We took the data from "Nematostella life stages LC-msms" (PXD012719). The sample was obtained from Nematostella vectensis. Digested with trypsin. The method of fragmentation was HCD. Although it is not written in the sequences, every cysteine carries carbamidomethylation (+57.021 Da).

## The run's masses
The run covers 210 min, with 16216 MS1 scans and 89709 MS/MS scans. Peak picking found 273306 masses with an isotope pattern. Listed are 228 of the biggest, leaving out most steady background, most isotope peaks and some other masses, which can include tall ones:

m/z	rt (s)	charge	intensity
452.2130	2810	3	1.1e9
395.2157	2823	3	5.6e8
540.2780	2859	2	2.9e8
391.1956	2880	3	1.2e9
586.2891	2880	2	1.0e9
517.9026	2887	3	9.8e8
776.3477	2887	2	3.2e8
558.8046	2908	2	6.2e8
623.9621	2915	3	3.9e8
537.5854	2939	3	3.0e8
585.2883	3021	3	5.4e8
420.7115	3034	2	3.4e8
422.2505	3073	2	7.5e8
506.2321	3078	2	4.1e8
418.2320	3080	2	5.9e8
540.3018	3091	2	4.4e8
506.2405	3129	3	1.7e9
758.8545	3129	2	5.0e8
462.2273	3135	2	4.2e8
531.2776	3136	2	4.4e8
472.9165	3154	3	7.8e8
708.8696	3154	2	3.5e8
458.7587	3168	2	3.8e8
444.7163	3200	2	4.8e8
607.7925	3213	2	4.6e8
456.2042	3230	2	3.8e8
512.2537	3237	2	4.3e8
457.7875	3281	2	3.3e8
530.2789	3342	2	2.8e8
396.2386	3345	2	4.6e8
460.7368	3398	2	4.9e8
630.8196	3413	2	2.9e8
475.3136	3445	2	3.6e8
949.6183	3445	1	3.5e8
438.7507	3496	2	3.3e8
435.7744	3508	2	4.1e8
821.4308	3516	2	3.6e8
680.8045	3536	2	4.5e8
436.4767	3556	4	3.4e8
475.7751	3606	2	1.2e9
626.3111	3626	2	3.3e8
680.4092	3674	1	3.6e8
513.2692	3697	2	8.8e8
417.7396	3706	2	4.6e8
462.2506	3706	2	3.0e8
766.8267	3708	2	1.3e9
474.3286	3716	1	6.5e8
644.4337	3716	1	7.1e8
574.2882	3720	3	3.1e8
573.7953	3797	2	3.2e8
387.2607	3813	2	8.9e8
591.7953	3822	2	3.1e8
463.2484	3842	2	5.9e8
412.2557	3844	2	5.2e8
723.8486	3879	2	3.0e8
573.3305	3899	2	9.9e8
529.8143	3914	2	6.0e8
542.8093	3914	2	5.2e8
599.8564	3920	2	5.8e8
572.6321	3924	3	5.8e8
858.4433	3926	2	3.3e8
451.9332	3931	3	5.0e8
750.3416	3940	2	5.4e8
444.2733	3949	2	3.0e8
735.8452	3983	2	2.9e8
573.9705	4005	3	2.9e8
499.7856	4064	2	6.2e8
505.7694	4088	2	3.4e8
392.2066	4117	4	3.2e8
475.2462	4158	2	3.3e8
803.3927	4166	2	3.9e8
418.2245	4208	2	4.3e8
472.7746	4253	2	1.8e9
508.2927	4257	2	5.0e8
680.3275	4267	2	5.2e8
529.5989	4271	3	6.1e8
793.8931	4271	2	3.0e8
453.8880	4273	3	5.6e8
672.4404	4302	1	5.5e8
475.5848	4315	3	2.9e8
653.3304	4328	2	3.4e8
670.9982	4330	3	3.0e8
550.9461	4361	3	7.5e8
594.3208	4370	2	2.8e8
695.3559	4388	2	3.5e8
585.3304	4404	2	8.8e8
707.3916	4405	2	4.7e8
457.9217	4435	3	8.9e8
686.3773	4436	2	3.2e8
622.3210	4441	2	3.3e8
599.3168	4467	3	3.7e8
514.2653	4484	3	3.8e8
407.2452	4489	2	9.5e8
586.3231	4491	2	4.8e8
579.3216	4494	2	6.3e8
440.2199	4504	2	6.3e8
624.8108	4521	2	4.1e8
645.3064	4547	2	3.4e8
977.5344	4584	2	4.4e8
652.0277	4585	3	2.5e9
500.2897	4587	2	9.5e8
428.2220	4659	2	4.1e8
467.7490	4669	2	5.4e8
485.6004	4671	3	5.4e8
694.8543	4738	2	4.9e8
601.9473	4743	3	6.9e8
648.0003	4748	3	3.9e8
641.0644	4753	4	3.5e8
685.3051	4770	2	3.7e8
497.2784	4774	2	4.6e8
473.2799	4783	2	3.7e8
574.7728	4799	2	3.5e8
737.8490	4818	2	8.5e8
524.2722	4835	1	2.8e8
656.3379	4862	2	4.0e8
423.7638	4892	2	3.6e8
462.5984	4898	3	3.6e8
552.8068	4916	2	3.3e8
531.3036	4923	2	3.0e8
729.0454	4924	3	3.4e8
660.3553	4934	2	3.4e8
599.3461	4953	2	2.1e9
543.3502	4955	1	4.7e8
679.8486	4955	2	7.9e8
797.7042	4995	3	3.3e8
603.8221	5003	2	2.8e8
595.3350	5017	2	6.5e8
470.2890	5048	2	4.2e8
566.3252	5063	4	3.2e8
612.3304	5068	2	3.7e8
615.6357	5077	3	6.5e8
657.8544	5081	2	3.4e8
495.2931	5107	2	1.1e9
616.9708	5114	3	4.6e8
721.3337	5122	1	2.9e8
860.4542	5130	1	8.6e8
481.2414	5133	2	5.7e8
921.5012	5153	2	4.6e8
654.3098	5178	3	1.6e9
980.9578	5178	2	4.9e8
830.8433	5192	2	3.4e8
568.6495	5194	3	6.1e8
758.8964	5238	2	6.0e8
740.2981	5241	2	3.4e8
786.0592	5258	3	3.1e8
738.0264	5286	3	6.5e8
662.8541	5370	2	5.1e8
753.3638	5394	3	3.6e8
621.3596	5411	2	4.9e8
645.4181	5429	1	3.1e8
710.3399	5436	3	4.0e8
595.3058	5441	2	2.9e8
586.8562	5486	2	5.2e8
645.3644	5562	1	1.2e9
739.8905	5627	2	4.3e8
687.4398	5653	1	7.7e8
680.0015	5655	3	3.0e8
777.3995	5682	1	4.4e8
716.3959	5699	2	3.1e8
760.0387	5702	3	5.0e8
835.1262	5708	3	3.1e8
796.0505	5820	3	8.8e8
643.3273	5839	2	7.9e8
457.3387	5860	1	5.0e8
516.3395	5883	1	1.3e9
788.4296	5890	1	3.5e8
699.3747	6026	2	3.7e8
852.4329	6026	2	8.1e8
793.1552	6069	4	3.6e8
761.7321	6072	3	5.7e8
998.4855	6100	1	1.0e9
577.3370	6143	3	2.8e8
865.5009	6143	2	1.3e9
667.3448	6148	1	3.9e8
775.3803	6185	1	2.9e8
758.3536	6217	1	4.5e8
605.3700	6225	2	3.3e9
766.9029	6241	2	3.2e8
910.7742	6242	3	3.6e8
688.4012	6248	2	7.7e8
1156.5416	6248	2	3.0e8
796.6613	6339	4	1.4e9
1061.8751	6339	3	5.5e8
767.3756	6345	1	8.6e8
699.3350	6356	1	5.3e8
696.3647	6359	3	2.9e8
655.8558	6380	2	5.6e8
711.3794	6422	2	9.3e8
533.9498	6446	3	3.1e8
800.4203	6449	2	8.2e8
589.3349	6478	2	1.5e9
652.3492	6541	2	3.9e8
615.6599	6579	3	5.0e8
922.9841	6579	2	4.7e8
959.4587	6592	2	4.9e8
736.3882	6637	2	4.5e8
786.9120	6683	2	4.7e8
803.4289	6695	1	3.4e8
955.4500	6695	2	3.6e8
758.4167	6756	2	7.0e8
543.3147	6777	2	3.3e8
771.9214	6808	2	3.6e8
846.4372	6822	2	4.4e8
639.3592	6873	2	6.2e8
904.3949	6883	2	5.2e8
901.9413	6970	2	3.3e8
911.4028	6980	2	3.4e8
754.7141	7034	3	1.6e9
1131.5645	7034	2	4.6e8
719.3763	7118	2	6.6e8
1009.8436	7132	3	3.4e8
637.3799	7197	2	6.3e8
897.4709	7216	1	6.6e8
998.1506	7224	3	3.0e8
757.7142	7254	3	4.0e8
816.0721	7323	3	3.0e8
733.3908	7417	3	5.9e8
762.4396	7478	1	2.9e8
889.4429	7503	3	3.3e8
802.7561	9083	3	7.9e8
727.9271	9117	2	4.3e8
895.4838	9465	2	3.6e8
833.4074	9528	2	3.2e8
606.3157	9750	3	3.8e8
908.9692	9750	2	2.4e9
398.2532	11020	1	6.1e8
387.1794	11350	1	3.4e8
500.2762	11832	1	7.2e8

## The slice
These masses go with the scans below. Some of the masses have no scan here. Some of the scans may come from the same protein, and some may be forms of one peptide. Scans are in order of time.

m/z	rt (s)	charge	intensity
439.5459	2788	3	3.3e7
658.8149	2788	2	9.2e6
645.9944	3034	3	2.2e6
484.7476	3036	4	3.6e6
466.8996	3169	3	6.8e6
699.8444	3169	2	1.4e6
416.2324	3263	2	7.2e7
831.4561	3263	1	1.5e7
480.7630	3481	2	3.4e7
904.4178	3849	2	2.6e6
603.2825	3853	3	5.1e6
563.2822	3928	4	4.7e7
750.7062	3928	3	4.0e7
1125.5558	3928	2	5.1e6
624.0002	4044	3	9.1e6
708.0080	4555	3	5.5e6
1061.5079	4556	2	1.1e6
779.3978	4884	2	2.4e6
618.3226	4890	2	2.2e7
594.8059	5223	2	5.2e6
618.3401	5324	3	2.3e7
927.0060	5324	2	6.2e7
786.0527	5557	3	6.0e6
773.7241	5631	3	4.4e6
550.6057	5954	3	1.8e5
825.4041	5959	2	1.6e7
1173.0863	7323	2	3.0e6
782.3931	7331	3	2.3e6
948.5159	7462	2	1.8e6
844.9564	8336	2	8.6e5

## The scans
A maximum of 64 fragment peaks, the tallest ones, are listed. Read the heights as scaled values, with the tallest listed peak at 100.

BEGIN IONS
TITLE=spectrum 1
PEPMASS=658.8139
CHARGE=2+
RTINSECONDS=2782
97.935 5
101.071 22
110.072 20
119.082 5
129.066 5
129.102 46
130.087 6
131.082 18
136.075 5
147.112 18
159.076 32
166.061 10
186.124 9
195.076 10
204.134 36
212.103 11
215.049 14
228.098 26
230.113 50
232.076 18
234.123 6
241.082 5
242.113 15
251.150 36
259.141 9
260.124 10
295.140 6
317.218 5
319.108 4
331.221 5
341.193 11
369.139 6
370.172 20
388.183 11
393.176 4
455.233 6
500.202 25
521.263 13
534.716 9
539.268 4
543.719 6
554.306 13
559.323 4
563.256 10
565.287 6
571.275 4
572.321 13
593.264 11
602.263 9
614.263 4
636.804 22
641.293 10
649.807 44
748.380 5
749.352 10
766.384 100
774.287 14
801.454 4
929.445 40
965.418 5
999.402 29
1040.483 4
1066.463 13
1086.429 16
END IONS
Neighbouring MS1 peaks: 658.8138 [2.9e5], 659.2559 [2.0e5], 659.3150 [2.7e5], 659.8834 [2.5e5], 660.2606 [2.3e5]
Labelled peaks: 147.11 y1 +K | 204.13 y2 +G | 341.19 y3 +H | 455.23 y4 +N | 554.31 y5 +V | 766.38 y7 +PD | 929.45 y8 +Y | 159.08 b2 +SA | 260.12 b3 +T | 388.18 b4 +Q | 129.10 y1-H2O | 130.09 y1-NH3 | 186.12 y2-H2O | 748.38 y7-H2O | 749.35 y7-NH3 | 1040.48 y9-NH3 | 242.11 b3-H2O | 370.17 b4-H2O | 131.08 a2 | 649.81 prec-H2O^2 | 212.10 int TQ-H2O | 230.11 int TQ | 393.18 int TQY | 563.26 int PDVNH | 101.07 imm Q | 110.07 imm H | 136.08 imm Y
Top candidate: SATQYPDVNHGK
Confidence: near certain

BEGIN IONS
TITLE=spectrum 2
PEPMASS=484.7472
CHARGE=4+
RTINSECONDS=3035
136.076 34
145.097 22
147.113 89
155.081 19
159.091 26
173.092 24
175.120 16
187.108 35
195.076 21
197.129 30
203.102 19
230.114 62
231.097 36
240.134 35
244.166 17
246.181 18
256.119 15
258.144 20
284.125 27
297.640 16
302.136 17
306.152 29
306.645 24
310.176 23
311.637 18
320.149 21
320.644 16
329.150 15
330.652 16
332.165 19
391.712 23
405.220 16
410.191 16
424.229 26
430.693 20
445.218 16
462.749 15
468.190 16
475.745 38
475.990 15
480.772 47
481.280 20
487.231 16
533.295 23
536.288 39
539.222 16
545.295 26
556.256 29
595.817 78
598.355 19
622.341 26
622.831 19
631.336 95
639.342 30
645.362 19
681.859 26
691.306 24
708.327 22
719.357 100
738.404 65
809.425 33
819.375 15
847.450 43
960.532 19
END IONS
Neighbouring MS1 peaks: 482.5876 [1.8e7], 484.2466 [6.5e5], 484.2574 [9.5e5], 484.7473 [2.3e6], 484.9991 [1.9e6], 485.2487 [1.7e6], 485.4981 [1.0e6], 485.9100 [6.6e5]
Labelled peaks: 147.11 y1 +K | 246.18 y2 +V | 533.30 y5 +SEA | 719.36 y7 +GE | 847.45 y8 +K | 424.23 y8^2 | 960.53 y9 +L | 480.77 y9^2 | 545.30 y10^2 +E | 595.82 y11^2 +T | 631.34 y12^2 +A | 681.86 y13^2 +T | 258.14 b2 +EK | 536.29 y10-H2O^2 | 240.13 b2-H2O | 556.26 b5-H2O | 145.10 int AT-CO | 155.08 int AT-H2O | 173.09 int AT | 203.10 int TE-CO | 231.10 int TE | 284.13 int ATE-H2O | 302.14 int ATE
Top candidate: EKMNATATELKGESEAVK
Confidence: near certain

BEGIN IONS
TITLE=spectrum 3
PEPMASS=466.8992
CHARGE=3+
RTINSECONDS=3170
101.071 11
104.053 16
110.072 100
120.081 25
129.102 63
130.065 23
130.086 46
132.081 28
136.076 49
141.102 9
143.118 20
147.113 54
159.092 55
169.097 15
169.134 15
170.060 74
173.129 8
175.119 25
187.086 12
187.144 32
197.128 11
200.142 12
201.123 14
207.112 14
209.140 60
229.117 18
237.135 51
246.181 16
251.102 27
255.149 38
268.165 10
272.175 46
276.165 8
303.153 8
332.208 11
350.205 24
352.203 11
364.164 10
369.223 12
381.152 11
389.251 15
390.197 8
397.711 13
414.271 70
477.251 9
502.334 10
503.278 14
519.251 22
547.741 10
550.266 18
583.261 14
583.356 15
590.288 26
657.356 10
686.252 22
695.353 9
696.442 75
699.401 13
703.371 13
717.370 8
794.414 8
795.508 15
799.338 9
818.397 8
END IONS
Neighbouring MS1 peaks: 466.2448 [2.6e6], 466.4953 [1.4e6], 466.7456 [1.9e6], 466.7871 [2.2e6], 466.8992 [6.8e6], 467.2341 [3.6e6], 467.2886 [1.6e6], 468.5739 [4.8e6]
Labelled peaks: 147.11 y1 +K | 246.18 y2 +V | 414.27 y4 +PA | 657.36 y6 +QD | 794.41 y7 +H | 397.71 y7^2 | 550.27 y10^2 +SSM | 129.10 y1-H2O | 130.09 y1-NH3 | 272.18 a2 | 268.17 int PAV | 381.15 int HQD | 101.07 imm Q | 104.05 imm M | 110.07 imm H | 159.09 imm W
Top candidate: WISSMHQDPAVK
Confidence: near certain

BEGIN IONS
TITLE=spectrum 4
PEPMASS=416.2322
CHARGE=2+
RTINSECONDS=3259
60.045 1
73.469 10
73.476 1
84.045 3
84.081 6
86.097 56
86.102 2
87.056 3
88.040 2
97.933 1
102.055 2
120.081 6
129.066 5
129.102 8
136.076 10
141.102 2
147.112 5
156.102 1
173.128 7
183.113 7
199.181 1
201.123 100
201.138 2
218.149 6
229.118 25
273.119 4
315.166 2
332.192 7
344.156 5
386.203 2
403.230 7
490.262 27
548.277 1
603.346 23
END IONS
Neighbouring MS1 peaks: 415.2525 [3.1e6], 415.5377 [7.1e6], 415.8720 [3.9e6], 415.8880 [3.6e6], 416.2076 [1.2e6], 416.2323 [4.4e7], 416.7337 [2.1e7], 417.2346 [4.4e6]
Labelled peaks: 147.11 y1 +K | 218.15 y2 +A | 332.19 y3 +N | 403.23 y4 +A | 490.26 y5 +S | 603.35 y6 +L | 229.12 b2 +DL | 129.10 y1-H2O | 315.17 y3-NH3 | 386.20 y4-NH3 | 88.04 a1 | 201.12 a2 | 273.12 int SAN | 344.16 int SANA | 60.05 imm S | 84.08 imm K-NH3 | 86.10 imm L/I | 87.06 imm N
Top candidate: DLLSANAK
Confidence: near certain

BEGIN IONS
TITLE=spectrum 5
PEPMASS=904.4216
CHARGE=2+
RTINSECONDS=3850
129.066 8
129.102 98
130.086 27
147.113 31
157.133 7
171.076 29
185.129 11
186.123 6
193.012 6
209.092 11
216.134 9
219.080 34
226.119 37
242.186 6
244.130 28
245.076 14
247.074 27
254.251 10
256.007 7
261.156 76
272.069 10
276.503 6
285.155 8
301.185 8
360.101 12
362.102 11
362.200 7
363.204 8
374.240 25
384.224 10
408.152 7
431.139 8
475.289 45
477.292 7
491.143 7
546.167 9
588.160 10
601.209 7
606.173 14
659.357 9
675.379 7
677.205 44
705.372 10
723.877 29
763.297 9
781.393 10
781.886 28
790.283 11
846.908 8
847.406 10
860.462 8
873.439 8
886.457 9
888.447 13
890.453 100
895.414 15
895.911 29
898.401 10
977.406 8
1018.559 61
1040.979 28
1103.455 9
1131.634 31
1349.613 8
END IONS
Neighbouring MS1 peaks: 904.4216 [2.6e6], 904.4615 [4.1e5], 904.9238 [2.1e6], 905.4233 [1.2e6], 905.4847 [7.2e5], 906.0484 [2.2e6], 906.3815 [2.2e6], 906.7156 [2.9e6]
Labelled peaks: 147.11 y1 +K | 261.16 y2 +N | 374.24 y3 +L | 475.29 y4 +T | 705.37 y6 +TE | 890.45 y8 +GQ | 1018.56 y9 +K | 1131.63 y10 +L | 659.36 y12^2 +DA | 723.88 y13^2 +E | 781.39 y14^2 +D | 846.91 y15^2 +M | 247.07 b2 +DM | 362.10 b3 +D | 491.14 b4 +E | 606.17 b5 +D | 677.21 b6 +A | 790.28 b7 +L | 1103.46 b10 +KGQ | 129.10 y1-H2O | 130.09 y1-NH3 | 244.13 y2-NH3 | 873.44 y8-NH3 | 588.16 b5-H2O | 219.08 a2 | 895.41 prec-H2O^2 | 895.91 prec-NH3^2 | 157.13 int AL-CO | 185.13 int AL | 186.12 int KG | 242.19 int LK | 245.08 int DE | 360.10 int DED | 431.14 int DEDA | 847.41 y15^2 isotope
Top candidate: DMDEDALKGQTETLNK
Confidence: near certain

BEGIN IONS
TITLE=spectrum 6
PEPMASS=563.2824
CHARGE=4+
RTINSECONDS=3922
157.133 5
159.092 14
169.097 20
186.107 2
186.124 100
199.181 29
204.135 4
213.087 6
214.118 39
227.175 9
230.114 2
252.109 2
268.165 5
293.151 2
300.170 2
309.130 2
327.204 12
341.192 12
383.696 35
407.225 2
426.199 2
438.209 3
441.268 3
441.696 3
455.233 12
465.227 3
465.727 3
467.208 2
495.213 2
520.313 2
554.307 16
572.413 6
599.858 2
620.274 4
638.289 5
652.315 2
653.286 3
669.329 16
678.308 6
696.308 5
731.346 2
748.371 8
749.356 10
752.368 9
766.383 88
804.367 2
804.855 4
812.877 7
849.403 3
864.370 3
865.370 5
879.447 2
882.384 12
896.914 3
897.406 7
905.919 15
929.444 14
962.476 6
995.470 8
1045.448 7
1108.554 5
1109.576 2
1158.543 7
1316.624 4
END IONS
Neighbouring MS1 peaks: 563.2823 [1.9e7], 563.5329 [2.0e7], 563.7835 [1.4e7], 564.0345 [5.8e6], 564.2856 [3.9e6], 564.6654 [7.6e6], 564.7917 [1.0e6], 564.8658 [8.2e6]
Relative to scan 1, this peptide measures about 933.49 Da heavier. The peaks in common include that scan's y2, y3, y4, y5, y7 and y8.
Labelled peaks: 204.14 y2 +GK | 341.19 y3 +H | 455.23 y4 +N | 554.31 y5 +V | 669.33 y6 +D | 766.38 y7 +P | 383.70 y7^2 | 929.44 y8 +Y | 465.23 y8^2 | 1158.54 y10 +TQ | 1316.62 y12 +SA | 812.88 y15^2 +GNH | 905.92 y16^2 +W | 214.12 b2 +NV | 327.20 b3 +I | 438.21 y4-NH3 | 652.32 y6-NH3 | 748.37 y7-H2O | 749.36 y7-NH3 | 804.37 y15-NH3^2 | 896.91 y16-H2O^2 | 897.41 y16-NH3^2 | 186.12 a2 | 199.18 int II-CO | 213.09 int PD | 227.18 int II | 230.11 int TQ | 252.11 int NH | 300.17 int IW | 309.13 int GNH | 426.20 int PDVN | 495.21 int WGNH | 620.27 int PDVNHG | 159.09 imm W | 465.73 y8^2 isotope
Top candidate: NVIIWGNHSATQYPDVNHGK
Confidence: near certain

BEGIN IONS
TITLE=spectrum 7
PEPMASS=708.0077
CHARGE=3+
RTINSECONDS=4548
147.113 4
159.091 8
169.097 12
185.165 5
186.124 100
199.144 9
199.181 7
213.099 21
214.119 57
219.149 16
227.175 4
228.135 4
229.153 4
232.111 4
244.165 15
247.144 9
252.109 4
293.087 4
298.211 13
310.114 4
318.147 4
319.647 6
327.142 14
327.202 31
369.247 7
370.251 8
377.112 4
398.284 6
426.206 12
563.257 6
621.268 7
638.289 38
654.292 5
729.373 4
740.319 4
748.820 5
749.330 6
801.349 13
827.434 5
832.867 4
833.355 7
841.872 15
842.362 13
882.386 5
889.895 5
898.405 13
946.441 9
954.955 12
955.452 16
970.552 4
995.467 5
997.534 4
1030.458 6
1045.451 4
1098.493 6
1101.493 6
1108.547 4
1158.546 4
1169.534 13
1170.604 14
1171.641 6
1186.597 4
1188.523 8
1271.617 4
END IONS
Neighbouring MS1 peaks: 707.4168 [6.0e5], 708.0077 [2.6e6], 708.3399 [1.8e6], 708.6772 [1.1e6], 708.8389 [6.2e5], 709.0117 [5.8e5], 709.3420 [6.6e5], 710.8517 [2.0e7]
Relative to scan 6, the neutral mass is about 128.10 Da lighter. Recurring here: scan 6's b2 and b3. Shifted by that mass, divided by the ion's charge: scan 6's y3 to 213.10 (y2 here), y4 to 327.14 (y3 here), y5 to 426.21 (y4 here), y7 to 638.29 (y6 here), y7^2 to 319.65 (y6^2 here).
Labelled peaks: 213.10 y2 +HG | 327.14 y3 +N | 426.21 y4 +V | 638.29 y6 +PD | 319.65 y6^2 | 801.35 y7 +Y | 1030.46 y9 +TQ | 1101.49 y10 +A | 1188.52 y11 +S | 748.82 y14^2 +GNH | 841.87 y15^2 +W | 898.41 y16^2 +I | 954.96 y17^2 +I | 214.12 b2 +NV | 327.20 b3 +I | 955.45 b17^2 | 310.11 y3-NH3 | 621.27 y6-NH3 | 654.29 y12-H2O^2 | 740.32 y14-NH3^2 | 832.87 y15-H2O^2 | 833.36 y15-NH3^2 | 889.90 y16-NH3^2 | 995.47 y18-H2O^2 | 946.44 b17-H2O^2 | 186.12 a2 | 199.18 int II-CO | 227.18 int II | 252.11 int NH | 563.26 int PDVNH | 159.09 imm W
Top candidate: NVIIWGNHSATQYPDVNHG
Confidence: near certain

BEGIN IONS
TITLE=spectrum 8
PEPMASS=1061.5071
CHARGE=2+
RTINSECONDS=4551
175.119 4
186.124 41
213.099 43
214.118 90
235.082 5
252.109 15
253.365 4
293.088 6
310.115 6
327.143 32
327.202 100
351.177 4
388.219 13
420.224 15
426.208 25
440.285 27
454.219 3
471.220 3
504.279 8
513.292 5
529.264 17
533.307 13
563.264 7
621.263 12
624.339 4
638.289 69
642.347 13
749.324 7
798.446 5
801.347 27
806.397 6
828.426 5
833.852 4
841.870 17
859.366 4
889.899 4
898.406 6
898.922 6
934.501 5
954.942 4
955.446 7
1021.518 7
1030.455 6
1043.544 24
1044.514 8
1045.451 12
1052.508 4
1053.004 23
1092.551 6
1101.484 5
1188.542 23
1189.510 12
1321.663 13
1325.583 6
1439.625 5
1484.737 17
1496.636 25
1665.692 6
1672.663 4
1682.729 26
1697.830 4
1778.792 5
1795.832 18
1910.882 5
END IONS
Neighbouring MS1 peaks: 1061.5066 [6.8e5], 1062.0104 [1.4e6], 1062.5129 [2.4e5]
Same neutral mass as scan 7, in a different charge state and at about the same time. Shared peaks include that scan's y6, y7, y9, y10, y11, y15^2, y16^2 and y17^2.
Labelled peaks: 213.10 y2 +HG | 327.14 y3 +N | 426.21 y4 +V | 638.29 y6 +PD | 801.35 y7 +Y | 1030.46 y9 +TQ | 1101.48 y10 +A | 1188.54 y11 +S | 1325.58 y12 +H | 1439.63 y13 +N | 1496.64 y14 +G | 1682.73 y15 +W | 841.87 y15^2 | 1795.83 y16 +I | 898.41 y16^2 | 954.94 y17^2 +I | 214.12 b2 +NV | 327.20 b3 +I | 440.29 b4 +I | 934.50 b8 | 1021.52 b9 +S | 1092.55 b10 +A | 1321.66 b12 +TQ | 1484.74 b13 +Y | 955.45 b17^2 | 310.12 y3-NH3 | 621.26 y6-NH3 | 1665.69 y15-NH3 | 1778.79 y16-NH3 | 889.90 y16-NH3^2 | 186.12 a2 | 1052.51 prec-H2O^2 | 1053.00 prec-NH3^2 | 252.11 int NH | 351.18 int VNH
Top candidate: NVIIWGNHSATQYPDVNHG
Confidence: near certain

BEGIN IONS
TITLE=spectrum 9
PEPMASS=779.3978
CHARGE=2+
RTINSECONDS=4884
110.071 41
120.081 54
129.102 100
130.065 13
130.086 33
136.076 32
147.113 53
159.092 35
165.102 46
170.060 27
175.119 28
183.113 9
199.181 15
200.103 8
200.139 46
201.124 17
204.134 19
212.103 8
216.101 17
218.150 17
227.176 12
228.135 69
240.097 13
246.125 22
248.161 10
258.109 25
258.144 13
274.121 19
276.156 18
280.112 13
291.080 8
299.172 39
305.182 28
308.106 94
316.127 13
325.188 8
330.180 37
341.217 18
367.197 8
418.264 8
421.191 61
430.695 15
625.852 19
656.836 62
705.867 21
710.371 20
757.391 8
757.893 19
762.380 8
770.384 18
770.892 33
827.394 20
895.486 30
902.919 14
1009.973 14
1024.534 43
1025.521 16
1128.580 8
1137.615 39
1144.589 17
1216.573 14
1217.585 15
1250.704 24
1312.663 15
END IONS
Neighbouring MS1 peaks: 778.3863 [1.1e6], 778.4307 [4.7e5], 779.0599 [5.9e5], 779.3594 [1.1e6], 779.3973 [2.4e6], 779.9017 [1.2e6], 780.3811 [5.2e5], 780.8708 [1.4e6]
Labelled peaks: 147.11 y1 +K | 218.15 y2 +A | 305.18 y3 +S | 418.26 y4 +I | 710.37 y6 +YE | 895.49 y8 +GK | 1024.53 y9 +E | 1137.62 y10 +L | 1250.70 y11 +L | 625.85 y11^2 | 705.87 y12^2 +C | 308.11 b2 +FC | 421.19 b3 +L | 129.10 y1-H2O | 130.09 y1-NH3 | 200.14 y2-H2O | 201.12 y2-NH3 | 280.11 a2 | 770.89 prec-NH3^2 | 120.08 imm F | 136.08 imm Y
Top candidate: FCLLEGKYEISAK
Confidence: very likely

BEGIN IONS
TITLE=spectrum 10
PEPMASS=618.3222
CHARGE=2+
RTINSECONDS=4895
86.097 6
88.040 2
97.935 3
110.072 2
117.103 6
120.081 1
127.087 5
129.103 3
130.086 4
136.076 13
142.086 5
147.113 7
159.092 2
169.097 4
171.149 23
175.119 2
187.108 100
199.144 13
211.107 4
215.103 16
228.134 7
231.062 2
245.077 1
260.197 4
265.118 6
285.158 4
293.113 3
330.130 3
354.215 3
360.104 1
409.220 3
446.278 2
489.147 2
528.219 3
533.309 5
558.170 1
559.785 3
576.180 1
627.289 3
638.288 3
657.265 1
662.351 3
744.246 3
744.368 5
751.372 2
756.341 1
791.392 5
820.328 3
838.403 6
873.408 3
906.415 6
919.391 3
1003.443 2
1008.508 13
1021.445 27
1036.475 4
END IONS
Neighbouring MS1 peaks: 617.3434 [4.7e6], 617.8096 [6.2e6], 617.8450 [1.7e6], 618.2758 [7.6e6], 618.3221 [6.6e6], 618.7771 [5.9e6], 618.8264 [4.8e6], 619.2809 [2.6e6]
Labelled peaks: 175.12 y1 +R | 409.22 y3 +FS | 638.29 y5 +ND | 751.37 y6 +I | 838.40 y7 +S | 1008.51 y9 +GL | 228.13 b2 +VQ | 285.16 b3 +G | 559.79 y10-H2O^2 | 211.11 b2-NH3 | 86.10 imm L/I | 88.04 imm D | 120.08 imm F
Top candidate: VQGLSINDFSR
Confidence: very likely

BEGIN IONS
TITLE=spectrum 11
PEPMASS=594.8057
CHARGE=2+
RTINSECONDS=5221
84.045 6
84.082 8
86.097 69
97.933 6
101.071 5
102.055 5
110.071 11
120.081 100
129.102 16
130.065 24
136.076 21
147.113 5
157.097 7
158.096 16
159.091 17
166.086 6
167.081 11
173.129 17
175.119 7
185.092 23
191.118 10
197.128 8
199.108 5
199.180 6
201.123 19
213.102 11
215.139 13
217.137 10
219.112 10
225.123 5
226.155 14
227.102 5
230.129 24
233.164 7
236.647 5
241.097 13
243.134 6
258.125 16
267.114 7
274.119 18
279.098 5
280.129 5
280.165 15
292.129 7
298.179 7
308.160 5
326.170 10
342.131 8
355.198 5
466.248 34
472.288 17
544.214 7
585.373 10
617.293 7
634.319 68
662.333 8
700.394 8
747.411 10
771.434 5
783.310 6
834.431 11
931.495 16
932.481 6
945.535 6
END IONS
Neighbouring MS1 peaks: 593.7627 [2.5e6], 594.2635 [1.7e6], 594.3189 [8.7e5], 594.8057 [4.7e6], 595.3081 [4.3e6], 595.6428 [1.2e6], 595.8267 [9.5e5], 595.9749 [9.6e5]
Labelled peaks: 166.09 y1 +F | 280.13 y2 +N | 634.32 y5 +PKE | 747.41 y6 +I | 834.43 y7 +S | 931.50 y8 +P | 466.25 y8^2 | 258.13 b2 +WA | 617.29 y5-NH3 | 230.13 a2 | 157.10 int PS-CO | 167.08 int PS-H2O | 173.13 int SI-CO | 185.09 int PS | 201.12 int SI | 226.16 int PK | 280.17 int PSI-H2O | 298.18 int PSI | 355.20 int PKE | 84.05 imm E-H2O | 84.08 imm K-NH3 | 86.10 imm L/I | 102.06 imm E | 120.08 imm F | 159.09 imm W
Top candidate: WAPSIPKENF
Confidence: near certain

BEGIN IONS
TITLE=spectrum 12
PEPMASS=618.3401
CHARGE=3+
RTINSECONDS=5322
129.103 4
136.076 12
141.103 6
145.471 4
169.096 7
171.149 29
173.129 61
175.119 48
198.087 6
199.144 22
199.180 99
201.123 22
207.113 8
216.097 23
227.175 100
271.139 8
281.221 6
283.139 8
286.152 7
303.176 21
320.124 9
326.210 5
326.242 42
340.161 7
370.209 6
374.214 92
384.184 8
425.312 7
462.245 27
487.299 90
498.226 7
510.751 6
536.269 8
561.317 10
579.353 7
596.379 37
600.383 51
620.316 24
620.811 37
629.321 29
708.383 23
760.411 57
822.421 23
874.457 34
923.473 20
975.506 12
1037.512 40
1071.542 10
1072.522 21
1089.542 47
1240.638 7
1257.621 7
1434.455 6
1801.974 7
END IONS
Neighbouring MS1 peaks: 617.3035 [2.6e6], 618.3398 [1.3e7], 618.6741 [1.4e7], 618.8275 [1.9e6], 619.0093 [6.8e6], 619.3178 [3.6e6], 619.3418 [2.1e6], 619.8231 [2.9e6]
Labelled peaks: 175.12 y1 +R | 303.18 y2 +Q | 374.21 y3 +A | 487.30 y4 +I | 600.38 y5 +L | 760.41 y6 +C | 874.46 y7 +N | 975.51 y8 +T | 1089.54 y9 +N | 1257.62 y11 +PA | 629.32 y11^2 | 227.18 b2 +IL | 326.24 b3 +V | 425.31 b4 +V | 596.38 b6 +GN | 286.15 y2-NH3 | 1071.54 y9-H2O | 1072.52 y9-NH3 | 536.27 y9-H2O^2 | 620.32 y11-H2O^2 | 620.81 y11-NH3^2 | 579.35 b6-NH3 | 199.18 a2 | 141.10 int PA-CO | 169.10 int PA | 171.15 int VV-CO | 198.09 int NT-H2O | 199.14 int VV | 216.10 int NT | 271.14 int VGN | 283.14 int NPA | 340.16 int GNPA | 370.21 int VVGN | 384.18 int PANT | 498.23 int PANTN
Top candidate: ILVVGNPANTNCLIAQR
Confidence: near certain

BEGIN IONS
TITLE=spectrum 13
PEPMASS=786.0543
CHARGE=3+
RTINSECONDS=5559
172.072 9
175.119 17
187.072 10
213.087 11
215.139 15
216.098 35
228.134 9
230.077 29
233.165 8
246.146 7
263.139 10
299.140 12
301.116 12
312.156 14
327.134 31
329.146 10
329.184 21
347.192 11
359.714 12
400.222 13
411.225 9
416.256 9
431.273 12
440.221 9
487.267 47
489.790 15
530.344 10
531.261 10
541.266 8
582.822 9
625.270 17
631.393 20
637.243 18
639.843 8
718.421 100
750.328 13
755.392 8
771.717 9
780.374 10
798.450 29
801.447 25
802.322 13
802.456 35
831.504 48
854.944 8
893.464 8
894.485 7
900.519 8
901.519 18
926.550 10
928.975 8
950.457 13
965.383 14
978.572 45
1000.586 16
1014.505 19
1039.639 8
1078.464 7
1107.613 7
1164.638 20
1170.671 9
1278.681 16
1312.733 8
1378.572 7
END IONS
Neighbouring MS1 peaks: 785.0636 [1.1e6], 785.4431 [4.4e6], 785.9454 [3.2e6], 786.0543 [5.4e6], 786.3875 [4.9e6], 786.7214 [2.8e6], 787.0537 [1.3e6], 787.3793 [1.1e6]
Labelled peaks: 175.12 y1 +R | 431.27 y3 +QK | 530.34 y4 +V | 631.39 y5 +T | 718.42 y6 +S | 359.71 y6^2 | 831.50 y7 +I | 416.26 y7^2 | 978.57 y8 +F | 489.79 y8^2 | 1107.61 y9 +E | 1164.64 y10 +G | 582.82 y10^2 | 1278.68 y11 +N | 639.84 y11^2 | 950.46 y16^2 | 1014.51 y17^2 +K | 230.08 b2 +(+43.01)-DA | 329.15 b3 +V | 802.32 b7 | 965.38 b8 +Y | 1078.46 b9 +L | 625.27 b11^2 +NG | 1378.57 b12 +E | 780.37 prec-NH3^3 | 172.07 int NG | 187.07 int GE | 228.13 int LN | 301.12 int NGE | 329.18 int TVQ
Top candidate: (+43.01)-DAVKDDDYLNGEFISTVQKR
Confidence: very likely

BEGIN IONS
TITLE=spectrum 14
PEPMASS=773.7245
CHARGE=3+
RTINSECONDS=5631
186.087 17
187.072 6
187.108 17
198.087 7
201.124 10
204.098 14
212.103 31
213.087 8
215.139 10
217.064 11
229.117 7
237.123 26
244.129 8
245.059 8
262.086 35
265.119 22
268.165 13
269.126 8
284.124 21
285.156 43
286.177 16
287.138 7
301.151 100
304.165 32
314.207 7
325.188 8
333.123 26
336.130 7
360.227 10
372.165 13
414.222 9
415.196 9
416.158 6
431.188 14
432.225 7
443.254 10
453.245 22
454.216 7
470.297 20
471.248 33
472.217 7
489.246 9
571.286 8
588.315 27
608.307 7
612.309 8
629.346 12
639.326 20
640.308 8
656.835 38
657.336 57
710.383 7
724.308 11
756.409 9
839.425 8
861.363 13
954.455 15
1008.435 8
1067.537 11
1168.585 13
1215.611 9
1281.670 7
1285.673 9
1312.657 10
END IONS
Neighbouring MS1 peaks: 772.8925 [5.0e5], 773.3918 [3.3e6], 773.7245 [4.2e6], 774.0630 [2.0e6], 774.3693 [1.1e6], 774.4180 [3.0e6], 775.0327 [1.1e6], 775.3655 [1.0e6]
Labelled peaks: 204.10 y2 +NA | 301.15 y3 +P | 1285.67 y12 | 262.09 b2 +M(+15.99)N | 333.12 b3 +A | 186.09 y2-H2O | 187.07 y2-NH3 | 284.12 y3-NH3 | 198.09 b2-CH4SO | 245.06 b2-NH3 | 269.13 b3-CH4SO | 416.16 b4-H2O | 244.13 int ATA | 325.19 int LPN | 470.30 int KDLL
Top candidate: M(+15.99)NATATELKGESEAVKDLLPNA picked at isotope +1
Confidence: toss-up

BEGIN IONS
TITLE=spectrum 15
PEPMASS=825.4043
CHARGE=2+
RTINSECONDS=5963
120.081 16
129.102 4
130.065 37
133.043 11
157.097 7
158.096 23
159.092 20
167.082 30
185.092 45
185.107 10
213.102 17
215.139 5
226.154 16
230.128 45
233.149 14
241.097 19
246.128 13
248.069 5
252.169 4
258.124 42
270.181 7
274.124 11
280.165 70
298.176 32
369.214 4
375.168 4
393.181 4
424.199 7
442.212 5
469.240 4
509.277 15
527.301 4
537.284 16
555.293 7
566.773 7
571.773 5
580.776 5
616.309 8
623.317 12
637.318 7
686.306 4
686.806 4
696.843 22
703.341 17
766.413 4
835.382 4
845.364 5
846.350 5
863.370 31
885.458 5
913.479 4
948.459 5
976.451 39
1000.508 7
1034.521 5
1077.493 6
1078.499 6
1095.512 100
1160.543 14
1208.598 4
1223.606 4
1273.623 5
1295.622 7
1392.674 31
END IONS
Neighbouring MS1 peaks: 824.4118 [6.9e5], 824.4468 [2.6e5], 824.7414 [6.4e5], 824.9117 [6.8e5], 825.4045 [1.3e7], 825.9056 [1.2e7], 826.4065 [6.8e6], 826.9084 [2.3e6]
Relative to scan 11, the neutral mass is about 461.20 Da heavier. The peaks in common include scan 11's b2. Moved by the same mass, divided by the ion's charge: that scan's y5 to 1095.51 (y9 here), y6 to 1208.60 (y10 here), y7 to 1295.62 (y11 here), y8 to 1392.67 (y12 here), y8^2 to 696.84 (y12^2 here).
Labelled peaks: 233.15 y2 +LT | 393.18 y3 +C | 1095.51 y9 | 1208.60 y10 +I | 1295.62 y11 +S | 1392.67 y12 +P | 696.84 y12^2 | 258.12 b2 +WA | 442.21 b4 +PS | 555.29 b5 +I | 215.14 y2-H2O | 375.17 y3-H2O | 1077.49 y9-H2O | 1078.50 y9-NH3 | 424.20 b4-H2O | 537.28 b5-H2O | 230.13 a2 | 527.30 a5 | 280.17 int PSI-H2O | 298.18 int PSI | 369.21 int APSI | 469.24 int PKEN | 616.31 int PKENF | 703.34 int PKENFS | 120.08 imm F | 133.04 imm C(cam) | 159.09 imm W
Top candidate: WAPSIPKENFSCLT
Confidence: very likely

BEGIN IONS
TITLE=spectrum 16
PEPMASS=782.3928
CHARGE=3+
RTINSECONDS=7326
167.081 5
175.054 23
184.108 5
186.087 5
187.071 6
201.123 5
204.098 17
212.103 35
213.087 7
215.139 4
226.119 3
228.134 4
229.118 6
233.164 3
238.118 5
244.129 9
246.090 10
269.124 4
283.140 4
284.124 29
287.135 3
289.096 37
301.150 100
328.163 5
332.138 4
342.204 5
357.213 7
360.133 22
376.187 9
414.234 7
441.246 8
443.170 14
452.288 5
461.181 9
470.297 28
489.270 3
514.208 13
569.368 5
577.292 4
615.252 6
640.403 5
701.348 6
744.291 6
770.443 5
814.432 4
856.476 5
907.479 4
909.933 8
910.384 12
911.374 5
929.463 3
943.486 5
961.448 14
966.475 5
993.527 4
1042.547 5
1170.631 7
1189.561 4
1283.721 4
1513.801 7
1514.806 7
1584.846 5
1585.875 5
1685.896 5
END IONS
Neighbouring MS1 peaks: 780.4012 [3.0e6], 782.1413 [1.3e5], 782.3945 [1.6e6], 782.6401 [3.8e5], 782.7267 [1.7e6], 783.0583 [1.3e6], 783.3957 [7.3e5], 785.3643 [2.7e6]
Labelled peaks: 204.10 y2 +NA | 301.15 y3 +P | 414.23 y4 +L | 770.44 y7 +KDL | 907.48 y17^2 | 993.53 y19^2 +TA | 175.05 b1 +(+43.01)-M | 289.10 b2 +N | 360.13 b3 +A | 461.18 b4 +T | 1189.56 b11 | 909.93 b17^2 | 966.48 b18^2 +L | 186.09 y2-H2O | 187.07 y2-NH3 | 283.14 y3-H2O | 284.12 y3-NH3 | 443.17 b4-H2O | 514.21 b5-H2O | 615.25 b6-H2O | 332.14 a3 | 184.11 int PN-CO | 201.12 int DL-CO | 212.10 int PN | 229.12 int DL | 244.13 int KD | 269.12 int NAT-H2O | 287.14 int NAT | 342.20 int DLL | 357.21 int KDL | 470.30 int KDLL
Top candidate: (+43.01)-MNATATELKGESEAVKDLLPNA
Confidence: very likely

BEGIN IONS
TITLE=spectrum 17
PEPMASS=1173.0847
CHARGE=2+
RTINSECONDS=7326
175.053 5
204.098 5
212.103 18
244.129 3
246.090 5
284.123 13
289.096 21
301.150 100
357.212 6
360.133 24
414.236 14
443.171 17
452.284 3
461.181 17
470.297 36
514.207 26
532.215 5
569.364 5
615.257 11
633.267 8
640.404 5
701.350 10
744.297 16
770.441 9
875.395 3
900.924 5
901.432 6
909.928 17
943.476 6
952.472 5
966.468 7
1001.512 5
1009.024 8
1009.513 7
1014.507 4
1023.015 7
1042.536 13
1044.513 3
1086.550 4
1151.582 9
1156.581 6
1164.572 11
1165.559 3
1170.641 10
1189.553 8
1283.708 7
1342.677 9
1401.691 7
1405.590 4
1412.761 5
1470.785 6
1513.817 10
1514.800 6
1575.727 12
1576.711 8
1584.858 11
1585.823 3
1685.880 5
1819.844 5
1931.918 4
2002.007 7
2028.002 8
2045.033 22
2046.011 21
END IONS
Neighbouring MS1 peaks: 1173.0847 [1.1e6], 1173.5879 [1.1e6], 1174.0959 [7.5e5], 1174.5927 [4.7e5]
The same neutral mass as scan 16, at another charge and at about the same time. Shared peaks include scan 16's b4, b11, b17^2, b18^2, y2, y3, y4 and y7.
Labelled peaks: 204.10 y2 +NA | 301.15 y3 +P | 414.24 y4 +L | 770.44 y7 +KDL | 1342.68 y13 | 1470.79 y14 +K | 175.05 b1 +(+43.01)-M | 289.10 b2 +N | 360.13 b3 +A | 461.18 b4 +T | 532.22 b5 +A | 633.27 b6 +T | 875.40 b8 +EL | 1189.55 b11 +KGE | 1575.73 b15 | 909.93 b17^2 +KD | 1931.92 b18 +L | 966.47 b18^2 | 2045.03 b19 +L | 1023.02 b19^2 | 284.12 y3-NH3 | 443.17 b4-H2O | 514.21 b5-H2O | 615.26 b6-H2O | 744.30 b7-H2O | 900.92 b17-H2O^2 | 2028.00 b19-NH3 | 1014.51 b19-NH3^2 | 1164.57 prec-NH3^2 | 212.10 int PN | 244.13 int KD | 357.21 int KDL | 470.30 int KDLL | 901.43 b17-H2O^2 isotope
Top candidate: (+43.01)-MNATATELKGESEAVKDLLPNA
Confidence: very likely

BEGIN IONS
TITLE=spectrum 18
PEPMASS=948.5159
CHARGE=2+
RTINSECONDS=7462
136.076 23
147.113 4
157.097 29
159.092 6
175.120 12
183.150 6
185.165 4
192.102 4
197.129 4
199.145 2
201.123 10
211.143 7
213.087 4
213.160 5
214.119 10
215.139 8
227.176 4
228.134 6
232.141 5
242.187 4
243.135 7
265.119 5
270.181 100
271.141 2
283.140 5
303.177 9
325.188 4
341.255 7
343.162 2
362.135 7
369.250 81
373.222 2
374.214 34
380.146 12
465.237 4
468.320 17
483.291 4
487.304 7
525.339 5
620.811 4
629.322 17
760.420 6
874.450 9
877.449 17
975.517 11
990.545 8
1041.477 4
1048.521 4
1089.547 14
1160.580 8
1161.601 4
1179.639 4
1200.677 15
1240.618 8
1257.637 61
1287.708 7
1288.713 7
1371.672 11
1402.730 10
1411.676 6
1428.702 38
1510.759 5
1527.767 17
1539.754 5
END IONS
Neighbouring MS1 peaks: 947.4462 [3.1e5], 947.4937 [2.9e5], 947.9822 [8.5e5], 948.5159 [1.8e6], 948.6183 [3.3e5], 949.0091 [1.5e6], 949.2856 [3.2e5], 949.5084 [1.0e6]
Against scan 12, the neutral mass is about 43.02 Da heavier. The peaks in common include that scan's y1, y2, y3, y6, y7, y9, y11 and y11^2. Moved by the same mass: scan 12's b4 to 468.32.
Labelled peaks: 175.12 y1 +R | 303.18 y2 +Q | 374.21 y3 +A | 760.42 y6 +CLI | 874.45 y7 +N | 1089.55 y9 +NT | 1160.58 y10 +A | 1257.64 y11 +P | 629.32 y11^2 | 1371.67 y12 +N | 1428.70 y13 +G | 1527.77 y14 +V | 157.10 b1 +(+43.01)-I | 270.18 b2 +L | 369.25 b3 +V | 468.32 b4 +V | 525.34 b5 +G | 1240.62 y11-NH3 | 620.81 y11-NH3^2 | 1411.68 y13-NH3 | 242.19 a2 | 341.26 a3 | 185.17 int LV-CO | 199.15 int VV | 213.16 int LV | 227.18 int LI | 271.14 int VGN | 283.14 int NPA
Top candidate: (+43.01)-ILVVGNPANTNCLIAQR
Confidence: very likely

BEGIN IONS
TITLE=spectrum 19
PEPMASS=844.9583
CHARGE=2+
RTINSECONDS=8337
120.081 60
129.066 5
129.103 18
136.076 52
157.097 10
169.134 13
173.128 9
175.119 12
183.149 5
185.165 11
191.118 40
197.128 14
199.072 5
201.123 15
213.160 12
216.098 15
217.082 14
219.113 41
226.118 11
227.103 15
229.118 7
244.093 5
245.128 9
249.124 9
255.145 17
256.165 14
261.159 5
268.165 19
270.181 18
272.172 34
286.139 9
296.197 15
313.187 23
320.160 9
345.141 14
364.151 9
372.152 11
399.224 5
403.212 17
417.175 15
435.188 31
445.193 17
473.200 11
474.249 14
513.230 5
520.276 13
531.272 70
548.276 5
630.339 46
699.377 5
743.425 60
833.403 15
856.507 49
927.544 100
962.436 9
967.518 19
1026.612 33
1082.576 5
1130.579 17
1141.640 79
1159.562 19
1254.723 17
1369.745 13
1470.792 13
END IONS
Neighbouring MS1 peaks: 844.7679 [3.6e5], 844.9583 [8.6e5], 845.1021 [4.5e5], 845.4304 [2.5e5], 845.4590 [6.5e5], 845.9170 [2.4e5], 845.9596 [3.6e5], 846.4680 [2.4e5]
Labelled peaks: 175.12 y1 +R | 272.17 y2 +P | 403.21 y3 +M | 474.25 y4 +A | 531.27 y5 +G | 630.34 y6 +V | 743.43 y7 +L | 856.51 y8 +I | 927.54 y9 +A | 1026.61 y10 +V | 1141.64 y11 +D | 1254.72 y12 +I | 1369.75 y13 +D | 1470.79 y14 +T | 219.11 b2 +AF | 320.16 b3 +T | 435.19 b4 +D | 548.28 b5 +I | 833.40 b8 +DVA | 255.15 y2-NH3 | 417.18 b4-H2O | 191.12 a2 | 520.28 a5 | 129.07 int GA | 129.10 int VG-CO | 157.10 int VG | 185.17 int LV-CO | 199.07 int TD-H2O | 201.12 int DI-CO | 213.16 int LV | 217.08 int TD | 229.12 int DI | 249.12 int FT | 270.18 int LVG | 286.14 int DVA | 364.15 int FTD | 399.22 int IDVA | 445.19 int TDID | 120.08 imm F
Top candidate: AFTDIDVAILVGAMPR
Confidence: near certain

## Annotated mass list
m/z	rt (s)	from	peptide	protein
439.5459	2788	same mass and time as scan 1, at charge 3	SATQYPDVNHGK	Malate dehydrogenase, cytoplasmic (A7S4V3)
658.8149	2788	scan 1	SATQYPDVNHGK	Malate dehydrogenase, cytoplasmic (A7S4V3)
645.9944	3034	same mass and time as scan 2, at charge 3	EKMNATATELKGESEAVK	Malate dehydrogenase, cytoplasmic (A7S4V3)
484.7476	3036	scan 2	EKMNATATELKGESEAVK	Malate dehydrogenase, cytoplasmic (A7S4V3)
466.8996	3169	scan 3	WISSMHQDPAVK	Glutathione S-transferase omega (A7SEA2)
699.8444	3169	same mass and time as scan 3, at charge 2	WISSMHQDPAVK	Glutathione S-transferase omega (A7SEA2)
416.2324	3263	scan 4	DLLSANAK	Malate dehydrogenase, cytoplasmic (A7S4V3)
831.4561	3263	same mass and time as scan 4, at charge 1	DLLSANAK	Malate dehydrogenase, cytoplasmic (A7S4V3)
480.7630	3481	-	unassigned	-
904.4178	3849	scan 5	DMDEDALKGQTETLNK	Glutathione S-transferase omega (A7SEA2)
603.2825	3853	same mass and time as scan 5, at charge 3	DMDEDALKGQTETLNK	Glutathione S-transferase omega (A7SEA2)
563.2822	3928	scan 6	NVIIWGNHSATQYPDVNHGK	Malate dehydrogenase, cytoplasmic (A7S4V3)
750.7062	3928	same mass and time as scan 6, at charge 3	NVIIWGNHSATQYPDVNHGK	Malate dehydrogenase, cytoplasmic (A7S4V3)
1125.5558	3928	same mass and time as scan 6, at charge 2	NVIIWGNHSATQYPDVNHGK	Malate dehydrogenase, cytoplasmic (A7S4V3)
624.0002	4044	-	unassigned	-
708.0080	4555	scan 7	NVIIWGNHSATQYPDVNHG	Malate dehydrogenase, cytoplasmic (A7S4V3)
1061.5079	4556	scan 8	NVIIWGNHSATQYPDVNHG	Malate dehydrogenase, cytoplasmic (A7S4V3)
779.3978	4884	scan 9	FCLLEGKYEISAK	Glutathione S-transferase omega (A7SEA2)
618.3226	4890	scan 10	VQGLSINDFSR	Malate dehydrogenase, cytoplasmic (A7S4V3)
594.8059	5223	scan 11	WAPSIPKENF	Malate dehydrogenase, cytoplasmic (A7S4V3)
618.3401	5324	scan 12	ILVVGNPANTNCLIAQR	Malate dehydrogenase, cytoplasmic (A7S4V3)
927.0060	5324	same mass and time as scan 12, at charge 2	ILVVGNPANTNCLIAQR	Malate dehydrogenase, cytoplasmic (A7S4V3)
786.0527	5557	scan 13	(+43.01)-DAVKDDDYLNGEFISTVQKR	Malate dehydrogenase, cytoplasmic (A7S4V3)
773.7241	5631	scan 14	M(+15.99)NATATELKGESEAVKDLLPNA picked at isotope +1 (uncertain)	Malate dehydrogenase, cytoplasmic (A7S4V3), if the peptide is right
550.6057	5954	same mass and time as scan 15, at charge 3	WAPSIPKENFSCLT	Malate dehydrogenase, cytoplasmic (A7S4V3)
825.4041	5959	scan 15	WAPSIPKENFSCLT	Malate dehydrogenase, cytoplasmic (A7S4V3)
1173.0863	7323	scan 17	(+43.01)-MNATATELKGESEAVKDLLPNA	Malate dehydrogenase, cytoplasmic (A7S4V3)
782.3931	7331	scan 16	(+43.01)-MNATATELKGESEAVKDLLPNA	Malate dehydrogenase, cytoplasmic (A7S4V3)
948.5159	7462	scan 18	(+43.01)-ILVVGNPANTNCLIAQR	Malate dehydrogenase, cytoplasmic (A7S4V3)
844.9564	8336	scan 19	AFTDIDVAILVGAMPR	Malate dehydrogenase, cytoplasmic (A7S4V3)

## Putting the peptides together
- Scans 1, 2, 4, 6, 7, 8, 10, 11, 12, 13, 15, 16, 17, 18 and 19: 12 peptides of Malate dehydrogenase, cytoplasmic (NEMVEDRAFT_v1g185681, A7S4V3). These scans cover residues 77-92, 100-107, 126-156, 180-199, 211-230 and 299-333 of its 333 residues. Scan 14 may belong here too.
- Scans 3, 5 and 9: 3 peptides of Glutathione S-transferase omega (NEMVEDRAFT_v1g210927, A7SEA2). These scans cover residues 169-184, 218-230 and 238-249 of its 277 residues.